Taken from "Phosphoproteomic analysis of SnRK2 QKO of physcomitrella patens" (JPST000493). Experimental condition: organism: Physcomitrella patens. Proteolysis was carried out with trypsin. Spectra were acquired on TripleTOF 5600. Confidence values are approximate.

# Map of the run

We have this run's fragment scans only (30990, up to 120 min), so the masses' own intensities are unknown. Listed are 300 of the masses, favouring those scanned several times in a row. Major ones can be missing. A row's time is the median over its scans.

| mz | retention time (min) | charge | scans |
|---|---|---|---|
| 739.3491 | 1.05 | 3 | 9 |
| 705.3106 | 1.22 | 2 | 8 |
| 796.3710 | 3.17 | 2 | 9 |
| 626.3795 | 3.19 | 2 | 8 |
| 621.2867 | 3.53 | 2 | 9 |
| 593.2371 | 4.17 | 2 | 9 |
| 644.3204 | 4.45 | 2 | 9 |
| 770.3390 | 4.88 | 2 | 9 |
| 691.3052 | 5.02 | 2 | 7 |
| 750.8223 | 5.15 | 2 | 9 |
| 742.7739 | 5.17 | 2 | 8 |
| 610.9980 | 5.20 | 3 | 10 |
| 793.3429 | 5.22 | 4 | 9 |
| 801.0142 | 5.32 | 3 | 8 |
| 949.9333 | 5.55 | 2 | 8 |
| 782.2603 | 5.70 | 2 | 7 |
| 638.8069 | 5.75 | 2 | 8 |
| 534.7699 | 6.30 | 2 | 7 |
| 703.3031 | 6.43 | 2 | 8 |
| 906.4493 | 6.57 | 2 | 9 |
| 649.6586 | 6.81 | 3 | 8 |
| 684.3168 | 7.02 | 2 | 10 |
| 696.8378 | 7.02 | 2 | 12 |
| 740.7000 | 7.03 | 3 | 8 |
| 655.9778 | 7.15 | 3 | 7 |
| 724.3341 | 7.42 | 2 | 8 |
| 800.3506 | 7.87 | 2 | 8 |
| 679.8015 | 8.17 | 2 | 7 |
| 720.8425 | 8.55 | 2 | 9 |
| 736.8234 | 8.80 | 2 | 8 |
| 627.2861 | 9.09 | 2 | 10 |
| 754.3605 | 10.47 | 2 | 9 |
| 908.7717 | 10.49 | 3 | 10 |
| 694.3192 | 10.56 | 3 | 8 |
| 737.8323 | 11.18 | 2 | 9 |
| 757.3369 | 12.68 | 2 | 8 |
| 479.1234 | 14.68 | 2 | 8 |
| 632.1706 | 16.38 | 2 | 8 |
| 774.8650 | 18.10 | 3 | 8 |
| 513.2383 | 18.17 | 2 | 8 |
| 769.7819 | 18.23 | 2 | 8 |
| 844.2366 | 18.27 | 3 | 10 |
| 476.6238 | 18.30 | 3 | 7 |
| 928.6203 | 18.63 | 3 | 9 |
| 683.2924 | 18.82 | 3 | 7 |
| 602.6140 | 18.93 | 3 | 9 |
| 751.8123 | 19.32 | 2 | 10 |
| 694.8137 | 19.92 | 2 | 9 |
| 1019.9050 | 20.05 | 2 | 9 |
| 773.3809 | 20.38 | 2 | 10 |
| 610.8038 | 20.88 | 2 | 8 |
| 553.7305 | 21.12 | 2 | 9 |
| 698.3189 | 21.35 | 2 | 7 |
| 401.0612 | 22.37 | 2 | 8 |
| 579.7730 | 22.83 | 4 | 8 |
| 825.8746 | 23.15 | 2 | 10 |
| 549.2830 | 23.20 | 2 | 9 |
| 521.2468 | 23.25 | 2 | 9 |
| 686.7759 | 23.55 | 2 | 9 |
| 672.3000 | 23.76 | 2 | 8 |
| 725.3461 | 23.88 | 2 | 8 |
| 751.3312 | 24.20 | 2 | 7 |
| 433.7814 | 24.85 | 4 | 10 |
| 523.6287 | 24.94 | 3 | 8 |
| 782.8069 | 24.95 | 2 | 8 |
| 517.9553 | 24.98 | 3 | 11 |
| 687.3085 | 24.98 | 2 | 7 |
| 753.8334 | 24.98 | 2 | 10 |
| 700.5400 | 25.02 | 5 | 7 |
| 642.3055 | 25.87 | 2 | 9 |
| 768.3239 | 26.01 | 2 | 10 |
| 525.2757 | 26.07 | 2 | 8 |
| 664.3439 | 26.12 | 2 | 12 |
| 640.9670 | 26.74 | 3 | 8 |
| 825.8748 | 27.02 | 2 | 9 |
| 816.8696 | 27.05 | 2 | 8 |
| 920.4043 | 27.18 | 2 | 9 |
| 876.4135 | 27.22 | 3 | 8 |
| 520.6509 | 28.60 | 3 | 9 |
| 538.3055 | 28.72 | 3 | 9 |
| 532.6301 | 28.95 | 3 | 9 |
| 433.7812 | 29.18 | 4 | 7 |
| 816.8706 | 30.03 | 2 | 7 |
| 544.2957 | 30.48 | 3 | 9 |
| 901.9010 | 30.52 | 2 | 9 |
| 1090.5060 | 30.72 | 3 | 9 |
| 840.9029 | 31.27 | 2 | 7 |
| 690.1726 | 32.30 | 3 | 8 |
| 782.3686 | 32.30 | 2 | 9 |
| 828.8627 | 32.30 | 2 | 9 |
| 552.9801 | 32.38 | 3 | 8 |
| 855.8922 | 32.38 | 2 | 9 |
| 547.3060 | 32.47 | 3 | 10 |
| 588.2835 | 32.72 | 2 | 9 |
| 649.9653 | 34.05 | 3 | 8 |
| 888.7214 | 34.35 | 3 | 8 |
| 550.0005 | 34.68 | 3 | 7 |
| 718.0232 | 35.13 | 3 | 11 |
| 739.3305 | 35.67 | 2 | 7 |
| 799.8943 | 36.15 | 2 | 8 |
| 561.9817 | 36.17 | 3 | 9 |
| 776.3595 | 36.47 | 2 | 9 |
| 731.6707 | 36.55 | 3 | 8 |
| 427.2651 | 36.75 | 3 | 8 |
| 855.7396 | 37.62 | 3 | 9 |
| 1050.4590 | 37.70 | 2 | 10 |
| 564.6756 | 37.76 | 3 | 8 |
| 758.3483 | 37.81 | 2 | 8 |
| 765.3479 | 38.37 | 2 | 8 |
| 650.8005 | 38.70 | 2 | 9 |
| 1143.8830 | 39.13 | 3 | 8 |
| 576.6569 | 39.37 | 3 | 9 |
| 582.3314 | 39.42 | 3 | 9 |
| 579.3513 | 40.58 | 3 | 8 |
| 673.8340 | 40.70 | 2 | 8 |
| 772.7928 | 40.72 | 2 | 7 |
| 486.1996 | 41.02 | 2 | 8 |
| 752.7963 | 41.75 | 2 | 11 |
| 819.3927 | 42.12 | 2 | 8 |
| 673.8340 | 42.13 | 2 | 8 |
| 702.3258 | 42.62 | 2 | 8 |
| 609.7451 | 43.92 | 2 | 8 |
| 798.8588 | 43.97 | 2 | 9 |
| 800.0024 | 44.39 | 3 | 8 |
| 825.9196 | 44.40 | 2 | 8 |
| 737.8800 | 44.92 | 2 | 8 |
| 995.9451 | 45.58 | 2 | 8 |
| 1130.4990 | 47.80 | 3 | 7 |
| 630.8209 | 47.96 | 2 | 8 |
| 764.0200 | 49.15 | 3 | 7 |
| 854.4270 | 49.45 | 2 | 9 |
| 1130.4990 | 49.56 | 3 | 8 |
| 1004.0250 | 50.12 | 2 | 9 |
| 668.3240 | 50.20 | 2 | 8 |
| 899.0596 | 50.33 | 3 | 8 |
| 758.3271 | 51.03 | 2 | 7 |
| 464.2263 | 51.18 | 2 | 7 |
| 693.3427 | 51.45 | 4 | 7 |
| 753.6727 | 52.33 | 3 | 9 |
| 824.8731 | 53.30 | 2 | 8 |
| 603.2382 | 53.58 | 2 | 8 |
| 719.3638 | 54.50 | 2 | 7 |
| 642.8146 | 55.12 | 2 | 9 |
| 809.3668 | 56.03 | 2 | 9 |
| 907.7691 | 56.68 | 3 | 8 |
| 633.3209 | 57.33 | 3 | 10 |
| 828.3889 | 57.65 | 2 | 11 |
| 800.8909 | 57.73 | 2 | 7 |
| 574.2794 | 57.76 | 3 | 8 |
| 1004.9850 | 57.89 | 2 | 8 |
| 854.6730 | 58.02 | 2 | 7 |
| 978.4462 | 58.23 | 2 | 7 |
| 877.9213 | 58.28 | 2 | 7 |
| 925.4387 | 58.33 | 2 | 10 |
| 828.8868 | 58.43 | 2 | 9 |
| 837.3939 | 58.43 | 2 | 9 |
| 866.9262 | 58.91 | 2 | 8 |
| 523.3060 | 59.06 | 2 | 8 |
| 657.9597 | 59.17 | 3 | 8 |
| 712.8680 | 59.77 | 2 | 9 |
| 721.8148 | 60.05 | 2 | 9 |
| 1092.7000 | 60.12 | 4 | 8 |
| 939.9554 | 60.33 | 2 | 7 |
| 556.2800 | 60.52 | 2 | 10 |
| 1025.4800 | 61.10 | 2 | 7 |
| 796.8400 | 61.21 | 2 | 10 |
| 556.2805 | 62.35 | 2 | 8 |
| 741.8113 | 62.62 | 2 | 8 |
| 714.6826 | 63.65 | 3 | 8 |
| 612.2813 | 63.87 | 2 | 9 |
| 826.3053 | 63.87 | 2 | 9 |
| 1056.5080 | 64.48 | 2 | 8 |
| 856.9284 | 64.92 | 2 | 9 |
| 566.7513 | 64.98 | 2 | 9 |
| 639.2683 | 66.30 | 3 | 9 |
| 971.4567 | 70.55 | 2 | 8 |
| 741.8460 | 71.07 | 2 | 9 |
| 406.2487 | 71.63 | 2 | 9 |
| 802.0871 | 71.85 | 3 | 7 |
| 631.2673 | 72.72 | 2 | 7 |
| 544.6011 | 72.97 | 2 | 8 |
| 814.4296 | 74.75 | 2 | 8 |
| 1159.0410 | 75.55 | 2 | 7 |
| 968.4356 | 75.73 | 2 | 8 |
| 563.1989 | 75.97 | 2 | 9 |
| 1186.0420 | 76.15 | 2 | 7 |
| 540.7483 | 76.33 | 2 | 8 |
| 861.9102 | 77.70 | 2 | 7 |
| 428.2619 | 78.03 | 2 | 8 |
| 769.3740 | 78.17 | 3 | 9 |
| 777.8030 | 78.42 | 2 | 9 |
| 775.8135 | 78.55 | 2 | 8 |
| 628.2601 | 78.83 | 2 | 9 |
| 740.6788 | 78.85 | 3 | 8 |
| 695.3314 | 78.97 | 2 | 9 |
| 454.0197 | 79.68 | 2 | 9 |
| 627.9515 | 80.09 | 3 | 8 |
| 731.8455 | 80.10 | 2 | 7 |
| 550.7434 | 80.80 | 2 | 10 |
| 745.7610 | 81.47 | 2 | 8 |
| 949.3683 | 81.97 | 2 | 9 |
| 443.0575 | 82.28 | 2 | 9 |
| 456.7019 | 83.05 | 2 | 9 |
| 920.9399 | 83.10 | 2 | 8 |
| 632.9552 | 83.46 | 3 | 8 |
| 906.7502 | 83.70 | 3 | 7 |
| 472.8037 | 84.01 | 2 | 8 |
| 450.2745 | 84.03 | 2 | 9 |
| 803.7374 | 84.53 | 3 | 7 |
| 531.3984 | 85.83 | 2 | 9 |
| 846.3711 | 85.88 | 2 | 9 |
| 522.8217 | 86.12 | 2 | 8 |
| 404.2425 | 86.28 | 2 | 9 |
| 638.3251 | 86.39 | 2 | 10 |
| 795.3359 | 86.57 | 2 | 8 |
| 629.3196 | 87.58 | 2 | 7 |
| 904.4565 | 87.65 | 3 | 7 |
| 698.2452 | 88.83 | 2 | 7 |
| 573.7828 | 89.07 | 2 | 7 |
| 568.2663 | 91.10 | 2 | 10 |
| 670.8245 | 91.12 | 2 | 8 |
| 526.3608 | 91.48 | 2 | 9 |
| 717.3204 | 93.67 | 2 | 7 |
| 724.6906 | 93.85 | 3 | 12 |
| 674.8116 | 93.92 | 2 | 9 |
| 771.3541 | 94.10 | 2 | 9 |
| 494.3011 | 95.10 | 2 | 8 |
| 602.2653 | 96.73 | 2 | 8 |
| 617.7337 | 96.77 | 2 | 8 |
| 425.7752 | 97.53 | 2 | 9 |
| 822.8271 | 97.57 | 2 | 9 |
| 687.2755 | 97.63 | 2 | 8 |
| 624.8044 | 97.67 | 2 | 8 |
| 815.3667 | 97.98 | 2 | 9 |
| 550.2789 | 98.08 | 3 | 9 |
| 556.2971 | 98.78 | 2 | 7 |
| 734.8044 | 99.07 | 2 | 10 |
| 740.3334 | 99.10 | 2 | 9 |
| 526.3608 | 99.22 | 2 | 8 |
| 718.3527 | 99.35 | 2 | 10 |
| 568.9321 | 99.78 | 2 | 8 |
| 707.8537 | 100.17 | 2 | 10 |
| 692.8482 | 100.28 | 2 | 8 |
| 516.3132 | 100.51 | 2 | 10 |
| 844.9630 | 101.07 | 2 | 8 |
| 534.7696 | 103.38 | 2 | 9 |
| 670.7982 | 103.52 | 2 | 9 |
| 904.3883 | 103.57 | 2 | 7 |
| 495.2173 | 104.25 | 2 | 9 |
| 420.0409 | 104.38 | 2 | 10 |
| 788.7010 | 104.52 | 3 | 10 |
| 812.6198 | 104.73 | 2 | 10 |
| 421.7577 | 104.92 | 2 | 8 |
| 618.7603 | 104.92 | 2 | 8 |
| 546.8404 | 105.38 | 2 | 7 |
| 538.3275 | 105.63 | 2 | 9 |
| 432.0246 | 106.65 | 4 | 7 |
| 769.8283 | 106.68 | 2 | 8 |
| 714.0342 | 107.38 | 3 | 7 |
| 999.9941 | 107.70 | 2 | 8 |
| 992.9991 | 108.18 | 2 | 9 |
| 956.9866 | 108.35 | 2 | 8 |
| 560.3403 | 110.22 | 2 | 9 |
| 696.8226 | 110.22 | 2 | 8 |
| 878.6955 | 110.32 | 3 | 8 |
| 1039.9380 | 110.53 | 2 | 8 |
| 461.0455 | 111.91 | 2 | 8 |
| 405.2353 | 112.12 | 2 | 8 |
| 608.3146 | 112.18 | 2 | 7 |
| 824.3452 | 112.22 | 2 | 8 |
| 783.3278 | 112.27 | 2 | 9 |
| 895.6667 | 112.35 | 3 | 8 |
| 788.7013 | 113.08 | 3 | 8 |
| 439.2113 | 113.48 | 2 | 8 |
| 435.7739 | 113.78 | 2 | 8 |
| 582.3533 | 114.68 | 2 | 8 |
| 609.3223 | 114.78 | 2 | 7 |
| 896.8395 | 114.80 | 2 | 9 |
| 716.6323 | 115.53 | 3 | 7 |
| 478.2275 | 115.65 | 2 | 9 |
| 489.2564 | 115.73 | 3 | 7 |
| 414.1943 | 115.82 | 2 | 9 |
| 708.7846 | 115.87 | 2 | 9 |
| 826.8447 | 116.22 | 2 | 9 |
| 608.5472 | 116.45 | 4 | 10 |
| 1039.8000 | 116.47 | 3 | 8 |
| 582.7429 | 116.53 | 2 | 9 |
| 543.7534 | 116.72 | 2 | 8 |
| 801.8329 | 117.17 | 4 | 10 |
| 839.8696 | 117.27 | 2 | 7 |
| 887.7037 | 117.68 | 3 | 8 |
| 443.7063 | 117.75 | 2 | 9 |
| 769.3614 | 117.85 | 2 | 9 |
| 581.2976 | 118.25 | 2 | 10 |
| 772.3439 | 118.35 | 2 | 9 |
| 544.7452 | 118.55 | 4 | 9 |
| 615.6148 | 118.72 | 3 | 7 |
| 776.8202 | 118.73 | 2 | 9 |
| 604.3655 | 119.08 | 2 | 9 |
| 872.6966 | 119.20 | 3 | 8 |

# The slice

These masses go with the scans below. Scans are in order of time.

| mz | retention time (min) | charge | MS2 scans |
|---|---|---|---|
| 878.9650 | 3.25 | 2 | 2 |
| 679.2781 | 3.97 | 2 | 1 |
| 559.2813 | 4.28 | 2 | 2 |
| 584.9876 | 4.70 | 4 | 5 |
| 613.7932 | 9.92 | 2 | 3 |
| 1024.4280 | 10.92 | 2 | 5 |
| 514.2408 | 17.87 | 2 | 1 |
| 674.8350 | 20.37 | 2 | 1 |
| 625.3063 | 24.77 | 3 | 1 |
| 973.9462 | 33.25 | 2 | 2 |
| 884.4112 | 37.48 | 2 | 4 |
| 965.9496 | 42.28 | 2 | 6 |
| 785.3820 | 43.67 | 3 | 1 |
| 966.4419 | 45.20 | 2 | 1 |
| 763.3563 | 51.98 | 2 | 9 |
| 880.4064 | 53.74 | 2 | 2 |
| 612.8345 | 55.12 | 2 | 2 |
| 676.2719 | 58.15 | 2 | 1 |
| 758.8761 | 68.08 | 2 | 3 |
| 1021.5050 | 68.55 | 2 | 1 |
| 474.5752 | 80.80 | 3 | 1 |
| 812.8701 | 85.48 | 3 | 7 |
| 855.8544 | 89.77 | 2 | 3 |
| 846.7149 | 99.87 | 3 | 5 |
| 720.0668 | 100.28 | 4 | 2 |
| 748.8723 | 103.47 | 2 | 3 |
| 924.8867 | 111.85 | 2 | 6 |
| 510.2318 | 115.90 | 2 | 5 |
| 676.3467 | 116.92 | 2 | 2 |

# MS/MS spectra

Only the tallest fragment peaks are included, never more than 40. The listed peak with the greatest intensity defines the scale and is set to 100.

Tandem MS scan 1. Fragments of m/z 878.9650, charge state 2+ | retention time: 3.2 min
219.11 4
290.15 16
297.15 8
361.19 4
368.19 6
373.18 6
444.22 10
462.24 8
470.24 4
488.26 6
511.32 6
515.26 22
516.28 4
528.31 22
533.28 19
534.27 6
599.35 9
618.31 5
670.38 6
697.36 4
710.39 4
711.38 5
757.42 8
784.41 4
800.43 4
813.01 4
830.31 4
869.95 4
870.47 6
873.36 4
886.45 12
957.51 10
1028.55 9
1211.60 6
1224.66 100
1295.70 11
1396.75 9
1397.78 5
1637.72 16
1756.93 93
Putative peptide: FAAATAPVAAESAAPAAAAK
Posterior probability: 0.99
Labelled peaks:
m/z 290.15: b3
m/z 361.19: b4
m/z 444.22: b5-H2O
m/z 462.24: b5
m/z 515.26: b6-H2O
m/z 528.31: y6
m/z 533.28: b6
m/z 599.35: y7
m/z 670.38: y8
m/z 711.38: b8-H2O
m/z 757.42: y9
m/z 800.43: b9
m/z 869.95: parent-H2O^2
m/z 886.45: y10
m/z 957.51: y11
m/z 1028.55: y12
m/z 1211.60: b14-H2O
m/z 1224.66: y14
m/z 1295.70: y15
m/z 1396.75: y16
m/z 1756.93: parent

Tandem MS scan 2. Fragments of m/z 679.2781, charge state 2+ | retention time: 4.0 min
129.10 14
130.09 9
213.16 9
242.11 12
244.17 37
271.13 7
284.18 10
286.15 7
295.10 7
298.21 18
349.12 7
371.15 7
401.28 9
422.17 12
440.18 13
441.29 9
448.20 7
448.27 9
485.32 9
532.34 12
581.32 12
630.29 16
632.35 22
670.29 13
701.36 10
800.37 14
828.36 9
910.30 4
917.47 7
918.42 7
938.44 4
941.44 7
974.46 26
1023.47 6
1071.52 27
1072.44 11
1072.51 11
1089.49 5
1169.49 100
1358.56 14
Putative peptide: unassigned

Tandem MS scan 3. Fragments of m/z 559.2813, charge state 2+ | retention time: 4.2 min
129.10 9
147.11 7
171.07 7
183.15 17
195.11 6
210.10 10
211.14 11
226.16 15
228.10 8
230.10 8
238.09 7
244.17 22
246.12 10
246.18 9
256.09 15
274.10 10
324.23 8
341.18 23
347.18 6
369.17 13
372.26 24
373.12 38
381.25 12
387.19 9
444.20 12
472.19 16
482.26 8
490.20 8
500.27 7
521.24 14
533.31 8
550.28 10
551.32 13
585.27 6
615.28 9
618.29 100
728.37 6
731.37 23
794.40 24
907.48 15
Putative peptide: DGTLIPC[Carbamidomethyl]DVK
Posterior probability: 0.99
Labelled peaks:
m/z 129.10: y1-H2O
m/z 147.11: y1
m/z 246.18: y2
m/z 256.09: b3-H2O
m/z 274.10: b3
m/z 324.23: internal LIP
m/z 369.17: b4-H2O
m/z 373.12: internal PC[Carbamidomethyl]D
m/z 387.19: b4
m/z 472.19: internal PC[Carbamidomethyl]DV
m/z 482.26: b5-H2O
m/z 500.27: b5
m/z 521.24: y4
m/z 550.28: parent-H2O^2
m/z 618.29: y5
m/z 731.37: y6

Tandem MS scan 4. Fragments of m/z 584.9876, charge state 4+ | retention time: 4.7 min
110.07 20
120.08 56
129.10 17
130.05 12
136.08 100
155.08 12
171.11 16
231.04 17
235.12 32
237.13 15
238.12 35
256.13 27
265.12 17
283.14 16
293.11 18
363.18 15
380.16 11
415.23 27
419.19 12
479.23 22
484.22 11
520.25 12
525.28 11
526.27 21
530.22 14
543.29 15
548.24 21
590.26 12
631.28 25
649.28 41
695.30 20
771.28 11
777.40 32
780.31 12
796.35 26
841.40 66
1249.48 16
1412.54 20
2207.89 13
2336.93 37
Putative peptide: TPGTYEFYC[Glutathione]EPHQGAGM[Oxidation]K
Posterior probability: 0.35
Also possible: none of these (prob. 0.65)
Labelled peaks:
m/z 110.07: imm. H
m/z 120.08: imm. F
m/z 129.10: y1-H2O
m/z 136.08: imm. Y
m/z 155.08: internal PG
m/z 171.11: a2
m/z 235.12: internal PH
m/z 238.12: b3-H2O
m/z 256.13: b3
m/z 265.12: internal TY
m/z 293.11: internal YE
m/z 363.18: internal PHQ
m/z 415.23: y5-CH4SO
m/z 419.19: internal PGTY
m/z 479.23: y5
m/z 520.25: b5
m/z 543.29: y6-CH4SO
m/z 590.26: y6-NH3
m/z 631.28: b6-H2O
m/z 649.28: b6
m/z 695.30: internal PGTYEF
m/z 777.40: y8-CH4SO
m/z 796.35: b7
m/z 841.40: y8
m/z 2336.93: parent

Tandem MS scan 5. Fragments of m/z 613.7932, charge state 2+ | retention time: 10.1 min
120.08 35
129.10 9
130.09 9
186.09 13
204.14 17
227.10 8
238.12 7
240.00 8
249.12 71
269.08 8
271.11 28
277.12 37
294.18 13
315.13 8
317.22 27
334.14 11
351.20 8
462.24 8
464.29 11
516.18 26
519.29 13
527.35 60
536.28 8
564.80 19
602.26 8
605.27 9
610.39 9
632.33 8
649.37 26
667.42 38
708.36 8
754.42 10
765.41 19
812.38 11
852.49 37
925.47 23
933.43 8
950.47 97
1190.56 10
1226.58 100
Putative peptide: FEGQGT[Phospho]PLLGK
Posterior probability: 0.99
Labelled peaks:
m/z 120.08: imm. F
m/z 129.10: y1-H2O
m/z 130.09: y1-NH3
m/z 186.09: internal GQ
m/z 204.14: y2
m/z 249.12: a2
m/z 277.12: b2
m/z 317.22: y3
m/z 334.14: b3
m/z 527.35: y5
m/z 564.80: parent-H3PO4^2
m/z 602.26: b6-H3PO4
m/z 610.39: y6-H3PO4
m/z 667.42: y7-H3PO4
m/z 708.36: y6
m/z 852.49: y9-H3PO4
m/z 925.47: b9-H3PO4
m/z 933.43: y9-NH3
m/z 950.47: y9
m/z 1226.58: parent

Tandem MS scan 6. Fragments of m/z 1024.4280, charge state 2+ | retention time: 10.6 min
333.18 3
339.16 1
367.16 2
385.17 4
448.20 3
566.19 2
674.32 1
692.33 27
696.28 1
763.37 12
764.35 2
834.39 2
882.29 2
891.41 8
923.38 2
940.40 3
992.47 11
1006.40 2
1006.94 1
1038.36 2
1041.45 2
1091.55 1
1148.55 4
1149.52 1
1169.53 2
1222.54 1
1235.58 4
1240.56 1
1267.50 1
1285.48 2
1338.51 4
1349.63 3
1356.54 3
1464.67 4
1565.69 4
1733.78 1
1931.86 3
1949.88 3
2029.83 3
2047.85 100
Putative peptide: ESS[Phospho]VTDNSGVTGAAPFDGEK
Posterior probability: 0.55
Also possible: ES[Phospho]SVTDNSGVTGAAPFDGEK (prob. 0.40)
The fragments leave the site open.
Labelled peaks (first sequence):
m/z 333.18: y3
m/z 385.17: b4-H3PO4
m/z 448.20: y4
m/z 566.19: b5-H2O
m/z 674.32: y6-H2O
m/z 692.33: y6
m/z 763.37: y7
m/z 834.39: y8
m/z 882.29: b8-H2O
m/z 891.41: y9
m/z 992.47: y10
m/z 1038.36: b10-H2O
m/z 1091.55: y11
m/z 1148.55: y12
m/z 1235.58: y13
m/z 1267.50: b13-H2O
m/z 1285.48: b13
m/z 1338.51: b14-H2O
m/z 1349.63: y14
m/z 1356.54: b14
m/z 1464.67: y15
m/z 1565.69: y16
m/z 1733.78: y18-H3PO4
m/z 2047.85: parent

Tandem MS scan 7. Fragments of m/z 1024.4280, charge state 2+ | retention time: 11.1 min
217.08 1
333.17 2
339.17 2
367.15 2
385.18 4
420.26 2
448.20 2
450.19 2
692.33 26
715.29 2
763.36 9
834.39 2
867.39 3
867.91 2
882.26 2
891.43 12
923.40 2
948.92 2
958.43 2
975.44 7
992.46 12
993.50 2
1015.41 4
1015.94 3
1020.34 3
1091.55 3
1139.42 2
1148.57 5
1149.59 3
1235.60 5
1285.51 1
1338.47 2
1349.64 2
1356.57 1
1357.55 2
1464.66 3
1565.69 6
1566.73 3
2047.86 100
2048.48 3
Putative peptide: ESS[Phospho]VTDNSGVTGAAPFDGEK
Posterior probability: 0.85
Also possible: ES[Phospho]SVTDNSGVTGAAPFDGEK (prob. 0.10); ESSVT[Phospho]DNSGVTGAAPFDGEK (prob. 0.05)
The fragments leave the site open.
Labelled peaks (first sequence):
m/z 217.08: b2
m/z 333.17: y3
m/z 385.18: b4-H3PO4
m/z 448.20: y4
m/z 692.33: y6
m/z 715.29: b7-H3PO4
m/z 763.36: y7
m/z 834.39: y8
m/z 867.39: y18-H3PO4^2
m/z 891.43: y9
m/z 958.43: b10-H3PO4
m/z 975.44: parent-H3PO4^2
m/z 992.46: y10
m/z 1015.41: parent-H2O^2
m/z 1091.55: y11
m/z 1139.42: b11-H2O
m/z 1148.57: y12
m/z 1235.60: y13
m/z 1285.51: b13
m/z 1349.64: y14
m/z 1464.66: y15
m/z 1565.69: y16
m/z 2047.86: parent

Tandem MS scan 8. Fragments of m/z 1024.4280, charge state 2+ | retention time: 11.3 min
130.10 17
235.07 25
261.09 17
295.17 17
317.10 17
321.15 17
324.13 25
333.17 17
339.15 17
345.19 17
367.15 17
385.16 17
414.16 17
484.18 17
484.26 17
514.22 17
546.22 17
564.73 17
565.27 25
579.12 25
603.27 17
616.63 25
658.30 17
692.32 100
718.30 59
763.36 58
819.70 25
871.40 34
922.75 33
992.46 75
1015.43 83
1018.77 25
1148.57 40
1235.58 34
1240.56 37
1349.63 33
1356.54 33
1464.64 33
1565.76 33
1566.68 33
The same precursor as scan 7 and at about the same time. Recurring here: that scan's y6, y7, y10, y12, y13, y14 and y15.
Putative peptide: ESS[Phospho]VTDNSGVTGAAPFDGEK
Posterior probability: 0.50
Also possible: ES[Phospho]SVTDNSGVTGAAPFDGEK (prob. 0.30); ESSVT[Phospho]DNSGVTGAAPFDGEK (prob. 0.10)
The fragments leave the site open.
Labelled peaks (first sequence):
m/z 546.22: internal PFDGE
m/z 692.32: y6
m/z 763.36: y7
m/z 992.46: y10
m/z 1015.43: parent-H2O^2
m/z 1148.57: y12
m/z 1235.58: y13
m/z 1349.63: y14
m/z 1356.54: b14
m/z 1464.64: y15

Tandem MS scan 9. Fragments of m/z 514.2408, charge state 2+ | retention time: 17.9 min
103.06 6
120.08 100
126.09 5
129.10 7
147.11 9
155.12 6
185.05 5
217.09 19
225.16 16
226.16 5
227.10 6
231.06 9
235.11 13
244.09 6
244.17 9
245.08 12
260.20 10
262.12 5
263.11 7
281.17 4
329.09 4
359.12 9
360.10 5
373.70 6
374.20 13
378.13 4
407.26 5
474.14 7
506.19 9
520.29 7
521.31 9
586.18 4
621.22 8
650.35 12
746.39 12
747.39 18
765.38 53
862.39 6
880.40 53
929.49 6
Putative peptide: FDDENFIK
Posterior probability: 0.99
Labelled peaks:
m/z 120.08: imm. F
m/z 129.10: y1-H2O
m/z 231.06: internal DD
m/z 235.11: a2
m/z 244.09: internal EN
m/z 245.08: internal DE
m/z 260.20: y2
m/z 262.12: internal NF
m/z 263.11: b2
m/z 360.10: internal DDE
m/z 378.13: b3
m/z 407.26: y3
m/z 474.14: internal DDEN
m/z 506.19: internal DENF
m/z 521.31: y4
m/z 621.22: b5
m/z 650.35: y5
m/z 765.38: y6
m/z 862.39: y7-H2O
m/z 880.40: y7

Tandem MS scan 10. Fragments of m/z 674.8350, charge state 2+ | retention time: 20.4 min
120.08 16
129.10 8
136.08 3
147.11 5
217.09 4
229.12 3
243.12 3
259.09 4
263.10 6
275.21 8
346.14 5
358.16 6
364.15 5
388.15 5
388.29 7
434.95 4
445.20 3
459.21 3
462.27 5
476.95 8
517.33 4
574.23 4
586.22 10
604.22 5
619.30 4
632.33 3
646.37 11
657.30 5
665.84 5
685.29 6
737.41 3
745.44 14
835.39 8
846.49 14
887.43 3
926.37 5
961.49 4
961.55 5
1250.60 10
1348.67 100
Putative peptide: [Gln->pyro-Glu]-QEFDTVEEIKK
Posterior probability: 0.99
Labelled peaks:
m/z 120.08: imm. F
m/z 147.11: y1
m/z 275.21: y2
m/z 358.16: internal VEE
m/z 364.15: internal FDT
m/z 388.15: b3
m/z 388.29: y3
m/z 517.33: y4
m/z 586.22: b5-H2O
m/z 604.22: b5
m/z 646.37: y5
m/z 665.84: parent-H2O^2
m/z 685.29: b6-H2O
m/z 745.44: y6
m/z 846.49: y7

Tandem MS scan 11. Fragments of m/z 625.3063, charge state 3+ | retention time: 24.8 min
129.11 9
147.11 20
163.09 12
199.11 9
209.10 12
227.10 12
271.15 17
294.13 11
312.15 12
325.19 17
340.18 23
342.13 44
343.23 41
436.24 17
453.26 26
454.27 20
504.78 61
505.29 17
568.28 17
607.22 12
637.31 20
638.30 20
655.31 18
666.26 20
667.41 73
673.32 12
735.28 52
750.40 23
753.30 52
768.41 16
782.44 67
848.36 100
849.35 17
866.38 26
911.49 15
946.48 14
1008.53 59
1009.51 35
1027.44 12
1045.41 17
Putative peptide: RNS[Phospho]IDSLPEDPVQPVK
Posterior probability: 0.99
Labelled peaks:
m/z 147.11: y1
m/z 271.15: b2
m/z 312.15: internal DPV
m/z 325.19: internal PVQ
m/z 340.18: b3-H3PO4
m/z 342.13: internal PED
m/z 343.23: y3
m/z 453.26: b4-H3PO4
m/z 454.27: y4-NH3
m/z 504.78: y9^2
m/z 568.28: b5-H3PO4
m/z 655.31: b6-H3PO4
m/z 666.26: b5
m/z 667.41: y6
m/z 735.28: b6-H2O
m/z 753.30: b6
m/z 768.41: b7-H3PO4
m/z 782.44: y7
m/z 848.36: b7-H2O
m/z 849.35: b7-NH3
m/z 866.38: b7
m/z 911.49: y8
m/z 1008.53: y9

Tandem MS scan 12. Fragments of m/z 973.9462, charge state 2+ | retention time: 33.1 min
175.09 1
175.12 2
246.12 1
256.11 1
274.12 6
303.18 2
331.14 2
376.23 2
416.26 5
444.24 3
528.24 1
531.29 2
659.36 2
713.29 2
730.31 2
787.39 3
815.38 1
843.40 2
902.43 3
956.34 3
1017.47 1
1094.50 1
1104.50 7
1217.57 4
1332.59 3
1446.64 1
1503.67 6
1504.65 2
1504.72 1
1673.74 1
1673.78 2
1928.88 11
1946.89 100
Putative peptide: W[Oxidation]AGLGNDISDDQQDIQR
Posterior probability: 0.75
Also possible: none of these (prob. 0.25)
Labelled peaks:
m/z 175.09: a1
m/z 175.12: y1
m/z 246.12: a2
m/z 256.11: b2-H2O
m/z 274.12: b2
m/z 303.18: y2
m/z 331.14: b3
m/z 416.26: y3
m/z 531.29: y4
m/z 659.36: y5
m/z 713.29: b7-NH3
m/z 730.31: b7
m/z 843.40: b8
m/z 902.43: y7
m/z 1017.47: y8
m/z 1104.50: y9
m/z 1217.57: y10
m/z 1332.59: y11
m/z 1446.64: y12
m/z 1503.67: y13
m/z 1673.78: y15
m/z 1946.89: parent

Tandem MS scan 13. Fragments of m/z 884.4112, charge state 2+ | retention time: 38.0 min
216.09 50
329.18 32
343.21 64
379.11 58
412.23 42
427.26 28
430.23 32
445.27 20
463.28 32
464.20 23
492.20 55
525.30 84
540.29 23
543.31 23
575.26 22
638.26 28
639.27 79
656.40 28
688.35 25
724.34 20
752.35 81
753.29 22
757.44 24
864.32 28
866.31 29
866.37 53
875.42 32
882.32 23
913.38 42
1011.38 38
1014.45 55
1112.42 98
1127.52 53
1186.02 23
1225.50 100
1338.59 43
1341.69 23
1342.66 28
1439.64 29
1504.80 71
Putative peptide: TNITILTEEDGAS[Phospho]PAR
Posterior probability: 0.99
Labelled peaks:
m/z 216.09: b2
m/z 329.18: b3
m/z 343.21: y3
m/z 412.23: y4-H3PO4
m/z 430.23: b4
m/z 492.20: y4-H2O
m/z 525.30: b5-H2O
m/z 540.29: y6-H3PO4
m/z 543.31: b5
m/z 638.26: y6
m/z 656.40: b6
m/z 753.29: y7
m/z 757.44: b7
m/z 864.32: y8-H2O
m/z 875.42: parent-H2O^2
m/z 882.32: y8
m/z 1011.38: y9
m/z 1014.45: y10-H3PO4
m/z 1112.42: y10
m/z 1127.52: y11-H3PO4
m/z 1225.50: y11
m/z 1338.59: y12
m/z 1439.64: y13

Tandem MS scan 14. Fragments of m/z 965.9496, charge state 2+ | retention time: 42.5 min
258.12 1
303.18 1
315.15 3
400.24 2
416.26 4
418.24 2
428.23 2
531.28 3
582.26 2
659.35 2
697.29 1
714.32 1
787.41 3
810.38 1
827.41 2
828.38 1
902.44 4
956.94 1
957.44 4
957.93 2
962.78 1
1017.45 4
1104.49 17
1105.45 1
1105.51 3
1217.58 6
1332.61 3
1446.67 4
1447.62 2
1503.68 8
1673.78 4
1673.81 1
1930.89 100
Putative peptide: WAGLGNDISDDQQDIQR
Posterior probability: 0.99
Labelled peaks:
m/z 258.12: b2
m/z 303.18: y2
m/z 315.15: b3
m/z 400.24: a4
m/z 416.26: y3
m/z 428.23: b4
m/z 531.28: y4
m/z 582.26: b6-NH3
m/z 659.35: y5
m/z 697.29: b7-NH3
m/z 714.32: b7
m/z 787.41: y6
m/z 810.38: b8-NH3
m/z 827.41: b8
m/z 828.38: y15-H2O^2
m/z 902.44: y7
m/z 956.94: parent-H2O^2
m/z 957.44: parent-NH3^2
m/z 1017.45: y8
m/z 1104.49: y9
m/z 1217.58: y10
m/z 1332.61: y11
m/z 1446.67: y12
m/z 1503.68: y13
m/z 1673.78: y15
m/z 1930.89: parent

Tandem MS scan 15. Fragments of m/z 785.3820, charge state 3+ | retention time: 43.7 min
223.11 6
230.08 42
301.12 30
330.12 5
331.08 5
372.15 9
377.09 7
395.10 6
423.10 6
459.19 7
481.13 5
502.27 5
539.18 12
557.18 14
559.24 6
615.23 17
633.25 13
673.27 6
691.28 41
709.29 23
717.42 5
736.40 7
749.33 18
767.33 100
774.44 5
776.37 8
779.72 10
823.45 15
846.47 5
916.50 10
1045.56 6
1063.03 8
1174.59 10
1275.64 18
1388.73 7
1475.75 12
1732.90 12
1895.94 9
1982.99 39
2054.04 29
Putative peptide: DNAASYSGISLTEEAQAEEIKK
Posterior probability: 0.99
Labelled peaks:
m/z 230.08: b2
m/z 301.12: b3
m/z 372.15: b4
m/z 459.19: b5
m/z 691.28: b7-H2O
m/z 709.29: b7
m/z 717.42: y6
m/z 779.72: parent-NH3^3
m/z 823.45: y15^2
m/z 916.50: y8
m/z 1045.56: y9
m/z 1063.03: y20^2
m/z 1174.59: y10
m/z 1275.64: y11
m/z 1388.73: y12
m/z 1475.75: y13
m/z 1732.90: y16
m/z 1895.94: y17
m/z 1982.99: y18
m/z 2054.04: y19

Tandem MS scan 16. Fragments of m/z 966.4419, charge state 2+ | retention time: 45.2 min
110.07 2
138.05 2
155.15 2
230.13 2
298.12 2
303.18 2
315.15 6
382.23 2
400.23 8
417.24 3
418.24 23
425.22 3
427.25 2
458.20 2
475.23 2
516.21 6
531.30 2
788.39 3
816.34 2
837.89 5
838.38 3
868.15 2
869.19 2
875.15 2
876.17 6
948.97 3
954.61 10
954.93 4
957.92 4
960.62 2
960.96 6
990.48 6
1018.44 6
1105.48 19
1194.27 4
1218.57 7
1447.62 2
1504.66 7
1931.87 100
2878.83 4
Putative peptide: WAGLGNDISDDQQ[Deamidated]DIQR
Posterior probability: 0.45
Also possible: WAGLGNDISDDQ[Deamidated]QDIQR (prob. 0.45); WAGLGNDISDDQQDIQ[Deamidated]R (prob. 0.05)
The fragments leave the site open.
Labelled peaks (first sequence):
m/z 230.13: a2
m/z 303.18: y2
m/z 315.15: b3
m/z 531.30: y4
m/z 788.39: y6
m/z 837.89: y15^2
m/z 957.92: parent-NH3^2
m/z 1018.44: y8
m/z 1105.48: y9
m/z 1218.57: y10
m/z 1447.62: y12
m/z 1504.66: y13
m/z 1931.87: parent

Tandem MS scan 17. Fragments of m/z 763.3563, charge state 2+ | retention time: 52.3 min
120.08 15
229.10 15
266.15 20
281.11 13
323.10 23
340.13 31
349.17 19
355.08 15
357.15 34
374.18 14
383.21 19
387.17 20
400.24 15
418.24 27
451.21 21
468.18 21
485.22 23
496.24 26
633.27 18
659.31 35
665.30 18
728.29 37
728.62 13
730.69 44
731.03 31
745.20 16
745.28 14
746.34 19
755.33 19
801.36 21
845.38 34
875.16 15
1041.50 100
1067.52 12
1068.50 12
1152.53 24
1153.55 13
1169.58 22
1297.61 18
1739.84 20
Putative peptide: NNQQPVWYFSDK
Posterior probability: 0.99
Labelled peaks:
m/z 120.08: imm. F
m/z 229.10: b2
m/z 340.13: b3-NH3
m/z 349.17: y3
m/z 357.15: b3
m/z 383.21: internal PVW
m/z 468.18: b4-NH3
m/z 485.22: b4
m/z 496.24: y4
m/z 659.31: y5
m/z 845.38: y6
m/z 1041.50: y8
m/z 1152.53: y9-NH3
m/z 1169.58: y9
m/z 1297.61: y10

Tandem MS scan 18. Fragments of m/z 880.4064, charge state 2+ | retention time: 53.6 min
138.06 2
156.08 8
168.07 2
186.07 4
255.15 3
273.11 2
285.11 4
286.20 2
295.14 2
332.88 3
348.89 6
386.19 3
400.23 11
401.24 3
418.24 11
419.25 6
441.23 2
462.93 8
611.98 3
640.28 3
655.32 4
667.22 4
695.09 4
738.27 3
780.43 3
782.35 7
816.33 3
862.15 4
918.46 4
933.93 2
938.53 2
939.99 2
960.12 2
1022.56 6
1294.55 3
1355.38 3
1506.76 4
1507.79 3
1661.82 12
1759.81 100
Putative peptide: S[Phospho]QSFHAPVDETLIVH
Posterior probability: 0.70
Also possible: none of these (prob. 0.30)
Labelled peaks:
m/z 156.08: y1
m/z 255.15: y2
m/z 640.28: b6-H3PO4
m/z 667.22: b5
m/z 738.27: b6
m/z 1022.56: y9
m/z 1506.76: b14-H3PO4
m/z 1759.81: parent

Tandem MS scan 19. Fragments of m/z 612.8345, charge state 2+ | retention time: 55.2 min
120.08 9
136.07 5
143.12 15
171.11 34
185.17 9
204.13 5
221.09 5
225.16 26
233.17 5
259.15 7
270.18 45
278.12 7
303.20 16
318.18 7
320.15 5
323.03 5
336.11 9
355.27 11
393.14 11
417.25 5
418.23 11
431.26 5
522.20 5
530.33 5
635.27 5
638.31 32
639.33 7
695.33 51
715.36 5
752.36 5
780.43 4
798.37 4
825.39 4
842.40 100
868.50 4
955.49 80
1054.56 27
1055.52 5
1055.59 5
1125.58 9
Putative peptide: VAVIFGYGDVGK
Posterior probability: 0.99
Labelled peaks:
m/z 136.07: imm. Y
m/z 143.12: a2
m/z 171.11: b2
m/z 204.13: y2
m/z 270.18: b3
m/z 303.20: y3
m/z 318.18: internal IFG
m/z 393.14: internal GYGD
m/z 417.25: internal VIFG
m/z 418.23: y4
m/z 530.33: b5
m/z 638.31: y6
m/z 695.33: y7
m/z 825.39: y8-NH3
m/z 842.40: y8
m/z 955.49: y9
m/z 1054.56: y10
m/z 1125.58: y11

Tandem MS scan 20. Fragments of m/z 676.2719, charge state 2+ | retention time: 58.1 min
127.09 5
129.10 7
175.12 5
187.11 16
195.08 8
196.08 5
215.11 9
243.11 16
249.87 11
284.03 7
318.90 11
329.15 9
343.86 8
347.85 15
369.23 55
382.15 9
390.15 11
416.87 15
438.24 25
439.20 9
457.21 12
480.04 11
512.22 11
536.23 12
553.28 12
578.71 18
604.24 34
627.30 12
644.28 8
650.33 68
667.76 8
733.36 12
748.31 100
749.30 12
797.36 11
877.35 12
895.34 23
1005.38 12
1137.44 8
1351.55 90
Putative peptide: DVNQM[Oxidation]PDS[Phospho]PPR
Posterior probability: 0.99
Labelled peaks:
m/z 175.12: y1
m/z 187.11: a2
m/z 215.11: b2
m/z 243.11: internal NQ
m/z 329.15: b3
m/z 369.23: y3
m/z 390.15: internal NQM[Oxidation]
m/z 438.24: y4-H3PO4
m/z 457.21: b4
m/z 536.23: y4
m/z 553.28: y5-H3PO4
m/z 604.24: b5
m/z 644.28: parent-CH4SO^2
m/z 650.33: y6-H3PO4
m/z 667.76: parent-NH3^2
m/z 748.31: y6
m/z 797.36: y7-H3PO4
m/z 895.34: y7
m/z 1005.38: y8-H2O
m/z 1137.44: y9

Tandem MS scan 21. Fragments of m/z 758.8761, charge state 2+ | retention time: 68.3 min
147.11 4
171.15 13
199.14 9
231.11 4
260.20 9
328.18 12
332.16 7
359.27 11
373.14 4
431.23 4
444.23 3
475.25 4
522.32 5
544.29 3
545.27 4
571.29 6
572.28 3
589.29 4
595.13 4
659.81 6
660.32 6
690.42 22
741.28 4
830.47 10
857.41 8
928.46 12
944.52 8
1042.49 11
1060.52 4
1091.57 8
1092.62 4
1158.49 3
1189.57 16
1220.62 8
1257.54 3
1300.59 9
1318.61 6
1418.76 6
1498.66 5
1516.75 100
Putative peptide: VVEFNAS[Phospho]PAYVLK
Posterior probability: 0.99
Labelled peaks:
m/z 147.11: y1
m/z 171.15: a2
m/z 199.14: b2
m/z 260.20: y2
m/z 328.18: b3
m/z 332.16: internal PAY
m/z 359.27: y3
m/z 475.25: b4
m/z 522.32: y4
m/z 571.29: b5-H2O
m/z 572.28: b5-NH3
m/z 589.29: b5
m/z 659.81: y11^2
m/z 660.32: b6
m/z 690.42: y6
m/z 830.47: y8-H3PO4
m/z 857.41: y7
m/z 928.46: y8
m/z 944.52: y9-H3PO4
m/z 1042.49: y9
m/z 1060.52: b10-H3PO4
m/z 1091.57: y10-H3PO4
m/z 1158.49: b10
m/z 1189.57: y10
m/z 1220.62: y11-H3PO4
m/z 1257.54: b11
m/z 1300.59: y11-H2O
m/z 1318.61: y11
m/z 1516.75: parent

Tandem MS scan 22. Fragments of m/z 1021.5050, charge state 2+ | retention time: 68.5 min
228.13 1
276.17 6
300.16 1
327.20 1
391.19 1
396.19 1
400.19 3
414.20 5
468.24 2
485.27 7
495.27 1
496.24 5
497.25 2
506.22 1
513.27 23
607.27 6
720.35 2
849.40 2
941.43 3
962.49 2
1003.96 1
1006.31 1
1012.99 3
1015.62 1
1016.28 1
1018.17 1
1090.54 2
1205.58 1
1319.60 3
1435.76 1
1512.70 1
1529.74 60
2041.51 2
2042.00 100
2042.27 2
Putative peptide: ADLNVPLNDQLEITDDTR
Posterior probability: 0.99
Labelled peaks:
m/z 276.17: y2
m/z 300.16: b3
m/z 391.19: y3
m/z 396.19: b4-H2O
m/z 414.20: b4
m/z 485.27: a5
m/z 496.24: b5-NH3
m/z 506.22: y4
m/z 513.27: b5
m/z 607.27: y5
m/z 720.35: y6
m/z 849.40: y7
m/z 962.49: y8
m/z 1012.99: parent-NH3^2
m/z 1090.54: y9
m/z 1205.58: y10
m/z 1319.60: y11
m/z 1435.76: b13
m/z 1512.70: y13-NH3
m/z 1529.74: y13
m/z 2042.00: parent

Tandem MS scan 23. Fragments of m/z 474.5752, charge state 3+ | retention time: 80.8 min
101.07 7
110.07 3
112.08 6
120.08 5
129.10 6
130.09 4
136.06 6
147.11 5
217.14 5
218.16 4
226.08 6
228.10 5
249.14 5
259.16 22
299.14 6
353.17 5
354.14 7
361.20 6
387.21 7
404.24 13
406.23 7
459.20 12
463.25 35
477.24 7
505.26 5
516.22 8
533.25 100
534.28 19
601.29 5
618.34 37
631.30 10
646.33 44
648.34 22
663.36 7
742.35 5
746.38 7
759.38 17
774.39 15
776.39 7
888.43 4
Putative peptide: RFGDGLQNAGSTAK
Posterior probability: 0.99
Labelled peaks:
m/z 120.08: imm. F
m/z 129.10: y1-H2O
m/z 147.11: y1
m/z 361.20: b3
m/z 406.23: y4
m/z 459.20: b4-NH3
m/z 463.25: y5
m/z 516.22: b5-NH3
m/z 533.25: b5
m/z 618.34: a6
m/z 631.30: y7-NH3
m/z 646.33: b6
m/z 774.39: b7
m/z 776.39: y8
m/z 888.43: b8

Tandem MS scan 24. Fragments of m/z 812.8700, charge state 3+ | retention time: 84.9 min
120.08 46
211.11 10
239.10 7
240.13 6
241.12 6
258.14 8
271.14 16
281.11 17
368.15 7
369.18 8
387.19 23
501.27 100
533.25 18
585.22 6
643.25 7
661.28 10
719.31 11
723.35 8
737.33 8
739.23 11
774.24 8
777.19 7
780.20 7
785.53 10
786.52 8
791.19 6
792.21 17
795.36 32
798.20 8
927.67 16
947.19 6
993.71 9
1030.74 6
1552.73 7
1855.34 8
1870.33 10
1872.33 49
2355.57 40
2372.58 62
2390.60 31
Putative peptide: unassigned

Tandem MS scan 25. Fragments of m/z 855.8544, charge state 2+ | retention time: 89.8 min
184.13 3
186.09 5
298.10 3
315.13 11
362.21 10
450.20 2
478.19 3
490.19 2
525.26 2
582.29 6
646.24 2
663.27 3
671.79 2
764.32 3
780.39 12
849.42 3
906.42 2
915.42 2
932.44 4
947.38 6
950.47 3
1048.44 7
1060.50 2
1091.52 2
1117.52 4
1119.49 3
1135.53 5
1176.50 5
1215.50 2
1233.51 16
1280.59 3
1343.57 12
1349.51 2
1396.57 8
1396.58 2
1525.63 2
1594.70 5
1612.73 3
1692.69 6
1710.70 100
Putative peptide: ANEYGGATS[Phospho]PTGYSQK
Posterior probability: 0.99
Labelled peaks:
m/z 186.09: b2
m/z 298.10: b3-NH3
m/z 315.13: b3
m/z 362.21: y3
m/z 450.20: a4
m/z 478.19: b4
m/z 525.26: y4
m/z 582.29: y5
m/z 646.24: b7-NH3
m/z 663.27: b7
m/z 764.32: b8
m/z 780.39: y7
m/z 849.42: y8-H3PO4
m/z 947.38: y8
m/z 950.47: y9-H3PO4
m/z 1048.44: y9
m/z 1119.49: y10
m/z 1135.53: y12-H3PO4
m/z 1176.50: y11
m/z 1215.50: y12-H2O
m/z 1233.51: y12
m/z 1349.51: b13
m/z 1396.58: y13
m/z 1525.63: y14
m/z 1710.70: parent

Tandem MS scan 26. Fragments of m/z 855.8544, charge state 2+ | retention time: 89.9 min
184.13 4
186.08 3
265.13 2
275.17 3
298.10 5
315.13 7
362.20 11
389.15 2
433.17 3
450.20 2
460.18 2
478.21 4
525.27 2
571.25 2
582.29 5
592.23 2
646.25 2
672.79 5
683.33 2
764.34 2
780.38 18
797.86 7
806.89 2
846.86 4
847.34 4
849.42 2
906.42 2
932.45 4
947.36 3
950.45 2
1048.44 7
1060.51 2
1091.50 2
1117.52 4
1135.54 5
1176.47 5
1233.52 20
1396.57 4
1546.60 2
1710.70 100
Same precursor as scan 25 and at about the same time. Recurring here: scan 25's b3, y3, y4, y5, y7, y9, y12 and y13.
Putative peptide: ANEYGGATS[Phospho]PTGYSQK
Posterior probability: 0.90
Also possible: ANEYGGAT[Phospho]SPTGYSQK (prob. 0.10)
The fragments leave the site open.
Labelled peaks (first sequence):
m/z 275.17: y2
m/z 298.10: b3-NH3
m/z 315.13: b3
m/z 362.20: y3
m/z 460.18: b4-H2O
m/z 525.27: y4
m/z 582.29: y5
m/z 592.23: b6
m/z 646.25: b7-NH3
m/z 683.33: y6
m/z 780.38: y7
m/z 847.34: parent-NH3^2
m/z 849.42: y8-H3PO4
m/z 950.45: y9-H3PO4
m/z 1048.44: y9
m/z 1135.54: y12-H3PO4
m/z 1233.52: y12
m/z 1396.57: y13
m/z 1710.70: parent

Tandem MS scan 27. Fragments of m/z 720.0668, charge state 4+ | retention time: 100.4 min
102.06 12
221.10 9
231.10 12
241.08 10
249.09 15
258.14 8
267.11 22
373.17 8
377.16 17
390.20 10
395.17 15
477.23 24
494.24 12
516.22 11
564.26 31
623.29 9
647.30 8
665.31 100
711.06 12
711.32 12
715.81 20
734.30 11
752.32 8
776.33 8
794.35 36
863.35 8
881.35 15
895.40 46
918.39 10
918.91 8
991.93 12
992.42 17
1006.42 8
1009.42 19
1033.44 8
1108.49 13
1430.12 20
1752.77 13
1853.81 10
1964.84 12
Putative peptide: EHQVEEEQVEKEEETETETSSNEK
Posterior probability: 0.99
Labelled peaks:
m/z 102.06: a1
m/z 231.10: internal ET
m/z 249.09: b2-H2O
m/z 258.14: y2-H2O
m/z 267.11: b2
m/z 373.17: y3-NH3
m/z 377.16: b3-H2O
m/z 390.20: y3
m/z 395.17: b3
m/z 477.23: y4
m/z 494.24: b4
m/z 564.26: y5
m/z 623.29: b5
m/z 647.30: y6-H2O
m/z 665.31: y6
m/z 715.81: parent-NH3^4
m/z 734.30: b6-H2O
m/z 752.32: b6
m/z 776.33: y7-H2O
m/z 794.35: y7
m/z 863.35: b7-H2O
m/z 881.35: b7
m/z 895.40: y8
m/z 918.39: b15-H2O^2
m/z 991.93: b16^2
m/z 1006.42: y9-H2O
m/z 1009.42: b8
m/z 1033.44: b17-H2O^2
m/z 1108.49: b9
m/z 1752.77: b14
m/z 1853.81: b15
m/z 1964.84: b16-H2O

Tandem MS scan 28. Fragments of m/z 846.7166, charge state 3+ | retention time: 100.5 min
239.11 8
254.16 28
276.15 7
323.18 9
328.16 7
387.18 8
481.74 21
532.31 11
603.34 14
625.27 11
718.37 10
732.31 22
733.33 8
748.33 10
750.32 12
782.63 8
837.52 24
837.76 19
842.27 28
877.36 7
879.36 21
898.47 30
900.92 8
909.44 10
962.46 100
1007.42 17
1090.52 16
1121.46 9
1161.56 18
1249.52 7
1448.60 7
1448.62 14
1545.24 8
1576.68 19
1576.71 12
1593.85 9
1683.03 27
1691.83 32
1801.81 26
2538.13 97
Putative peptide: RPS[Phospho]ESIEQNQQAQPM[Oxidation]DASANLK
Posterior probability: 0.90
Also possible: RPSES[Phospho]IEQNQQAQPM[Oxidation]DASANLK (prob. 0.10)
The fragments leave the site open.
Labelled peaks (first sequence):
m/z 254.16: b2
m/z 323.18: b3-H3PO4
m/z 328.16: internal QQA
m/z 481.74: y9^2
m/z 532.31: y5
m/z 603.34: y6
m/z 625.27: b10^2
m/z 718.37: y7
m/z 732.31: b6-H2O
m/z 750.32: b6
m/z 879.36: b7
m/z 898.47: y9-CH4SO
m/z 909.44: b8-H3PO4
m/z 962.46: y9
m/z 1007.42: b8
m/z 1090.52: y10
m/z 1121.46: b9
m/z 1161.56: y11
m/z 1249.52: b10
m/z 1448.62: b12
m/z 1576.68: b13
m/z 2538.13: parent

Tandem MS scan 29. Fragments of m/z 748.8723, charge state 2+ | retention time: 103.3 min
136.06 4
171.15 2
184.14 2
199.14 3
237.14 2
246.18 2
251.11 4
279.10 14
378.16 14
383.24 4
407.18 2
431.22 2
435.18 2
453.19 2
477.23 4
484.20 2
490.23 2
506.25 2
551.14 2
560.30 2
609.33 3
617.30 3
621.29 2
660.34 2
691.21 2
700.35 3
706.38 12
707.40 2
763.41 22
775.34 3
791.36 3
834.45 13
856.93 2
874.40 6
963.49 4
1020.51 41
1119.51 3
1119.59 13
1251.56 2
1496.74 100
Putative peptide: YDVVGEAGPPEHVK
Posterior probability: 0.99
Labelled peaks:
m/z 171.15: internal VV-CO
m/z 199.14: internal VV
m/z 237.14: internal HV
m/z 246.18: y2
m/z 279.10: b2
m/z 378.16: b3
m/z 383.24: y3
m/z 477.23: b4
m/z 560.30: y11^2
m/z 609.33: y5
m/z 706.38: y6
m/z 763.41: y7
m/z 791.36: b8
m/z 834.45: y8
m/z 963.49: y9
m/z 1020.51: y10
m/z 1119.59: y11
m/z 1251.56: b12
m/z 1496.74: parent

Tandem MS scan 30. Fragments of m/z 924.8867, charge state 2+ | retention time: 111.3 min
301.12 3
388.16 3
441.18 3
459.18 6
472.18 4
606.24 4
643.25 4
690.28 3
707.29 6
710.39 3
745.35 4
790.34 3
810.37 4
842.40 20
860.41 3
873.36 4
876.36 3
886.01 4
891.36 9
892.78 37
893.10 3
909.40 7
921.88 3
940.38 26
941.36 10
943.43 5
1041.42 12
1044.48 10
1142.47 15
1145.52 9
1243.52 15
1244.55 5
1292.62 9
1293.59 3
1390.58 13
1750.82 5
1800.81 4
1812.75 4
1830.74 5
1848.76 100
Putative peptide: SNADAFTTTPAES[Phospho]AETR
Posterior probability: 0.60
Also possible: SNADAFTTTPAESAET[Phospho]R (prob. 0.30)
The fragments leave the site open.
Labelled peaks (first sequence):
m/z 441.18: b5-H2O
m/z 459.18: b5
m/z 606.24: b6
m/z 643.25: y5
m/z 690.28: b7-NH3
m/z 707.29: b7
m/z 745.35: y7-H3PO4
m/z 790.34: b8-H2O
m/z 842.40: y8-H3PO4
m/z 909.40: b9
m/z 940.38: y8
m/z 1041.42: y9
m/z 1044.48: y10-H3PO4
m/z 1142.47: y10
m/z 1145.52: y11-H3PO4
m/z 1243.52: y11
m/z 1292.62: y12-H3PO4
m/z 1390.58: y12
m/z 1848.76: parent

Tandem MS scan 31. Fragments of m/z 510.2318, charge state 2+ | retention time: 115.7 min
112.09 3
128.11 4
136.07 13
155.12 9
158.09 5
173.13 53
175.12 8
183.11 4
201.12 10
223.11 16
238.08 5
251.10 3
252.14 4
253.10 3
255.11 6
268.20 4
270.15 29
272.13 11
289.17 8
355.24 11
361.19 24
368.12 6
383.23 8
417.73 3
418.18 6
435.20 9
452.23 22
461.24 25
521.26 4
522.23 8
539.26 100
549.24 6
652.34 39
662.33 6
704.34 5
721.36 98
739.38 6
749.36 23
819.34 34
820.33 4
Putative peptide: SLS[Phospho]ISYNR
Posterior probability: 0.99
Labelled peaks:
m/z 112.09: imm. R-NH3
m/z 136.07: imm. Y
m/z 158.09: y1-NH3
m/z 173.13: a2
m/z 175.12: y1
m/z 183.11: b2-H2O
m/z 201.12: b2
m/z 223.11: internal SY-CO
m/z 251.10: internal SY
m/z 270.15: b3-H3PO4
m/z 272.13: y2-NH3
m/z 289.17: y2
m/z 361.19: y6-H3PO4^2
m/z 368.12: b3
m/z 383.23: b4-H3PO4
m/z 417.73: y7-H3PO4^2
m/z 435.20: y3-NH3
m/z 452.23: y3
m/z 461.24: parent-H3PO4^2
m/z 521.26: y4-H2O
m/z 522.23: y4-NH3
m/z 539.26: y4
m/z 652.34: y5
m/z 721.36: y6-H3PO4
m/z 819.34: y6

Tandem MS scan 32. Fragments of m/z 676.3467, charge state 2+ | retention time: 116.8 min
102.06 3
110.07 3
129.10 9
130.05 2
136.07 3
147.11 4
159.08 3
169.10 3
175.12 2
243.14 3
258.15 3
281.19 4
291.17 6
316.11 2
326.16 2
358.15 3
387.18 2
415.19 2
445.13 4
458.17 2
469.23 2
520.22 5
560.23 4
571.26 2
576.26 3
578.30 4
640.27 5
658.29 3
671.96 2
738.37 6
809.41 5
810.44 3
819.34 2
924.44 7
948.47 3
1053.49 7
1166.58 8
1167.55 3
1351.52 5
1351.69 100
Putative peptide: GKLEDAGNYLSGK
Posterior probability: 0.99
Labelled peaks:
m/z 102.06: imm. E
m/z 129.10: y1-H2O
m/z 136.07: imm. Y
m/z 169.10: b2-NH3
m/z 258.15: internal LSG
m/z 281.19: b3-H2O
m/z 291.17: y3
m/z 316.11: internal EDA
m/z 738.37: y7
m/z 809.41: y8
m/z 924.44: y9
m/z 1053.49: y10
m/z 1166.58: y11
m/z 1351.69: parent

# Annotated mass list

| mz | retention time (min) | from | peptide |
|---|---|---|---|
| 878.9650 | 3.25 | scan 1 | FAAATAPVAAESAAPAAAAK |
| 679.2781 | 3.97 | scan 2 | unknown |
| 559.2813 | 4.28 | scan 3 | DGTLIPC[Carbamidomethyl]DVK |
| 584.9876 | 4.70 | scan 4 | TPGTYEFYC[Glutathione]EPHQGAGM[Oxidation]K (only a guess) |
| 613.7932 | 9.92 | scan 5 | FEGQGT[Phospho]PLLGK |
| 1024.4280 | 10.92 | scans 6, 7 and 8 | ESS[Phospho]VTDNSGVTGAAPFDGEK (site uncertain) |
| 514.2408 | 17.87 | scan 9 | FDDENFIK |
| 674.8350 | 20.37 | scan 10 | [Gln->pyro-Glu]-QEFDTVEEIKK |
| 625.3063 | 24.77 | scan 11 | RNS[Phospho]IDSLPEDPVQPVK |
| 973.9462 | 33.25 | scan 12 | W[Oxidation]AGLGNDISDDQQDIQR (uncertain) |
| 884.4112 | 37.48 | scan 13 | TNITILTEEDGAS[Phospho]PAR |
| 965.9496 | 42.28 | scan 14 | WAGLGNDISDDQQDIQR |
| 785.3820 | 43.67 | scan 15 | DNAASYSGISLTEEAQAEEIKK |
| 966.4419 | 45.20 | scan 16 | WAGLGNDISDDQQ[Deamidated]DIQR (site uncertain) |
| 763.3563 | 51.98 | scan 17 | NNQQPVWYFSDK |
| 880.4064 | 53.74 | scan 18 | S[Phospho]QSFHAPVDETLIVH (uncertain) |
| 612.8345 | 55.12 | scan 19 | VAVIFGYGDVGK |
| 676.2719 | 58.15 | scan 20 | DVNQM[Oxidation]PDS[Phospho]PPR |
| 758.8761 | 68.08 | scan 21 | VVEFNAS[Phospho]PAYVLK |
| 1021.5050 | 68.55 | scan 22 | ADLNVPLNDQLEITDDTR |
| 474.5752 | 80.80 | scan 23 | RFGDGLQNAGSTAK |
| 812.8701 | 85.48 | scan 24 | unknown |
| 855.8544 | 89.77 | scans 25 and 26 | ANEYGGATS[Phospho]PTGYSQK |
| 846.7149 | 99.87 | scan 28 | RPS[Phospho]ESIEQNQQAQPM[Oxidation]DASANLK (site uncertain) |
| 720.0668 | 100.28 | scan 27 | EHQVEEEQVEKEEETETETSSNEK |
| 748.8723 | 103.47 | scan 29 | YDVVGEAGPPEHVK |
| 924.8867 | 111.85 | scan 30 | SNADAFTTTPAES[Phospho]AETR (site uncertain) |
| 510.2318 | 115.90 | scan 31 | SLS[Phospho]ISYNR |
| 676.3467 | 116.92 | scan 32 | GKLEDAGNYLSGK |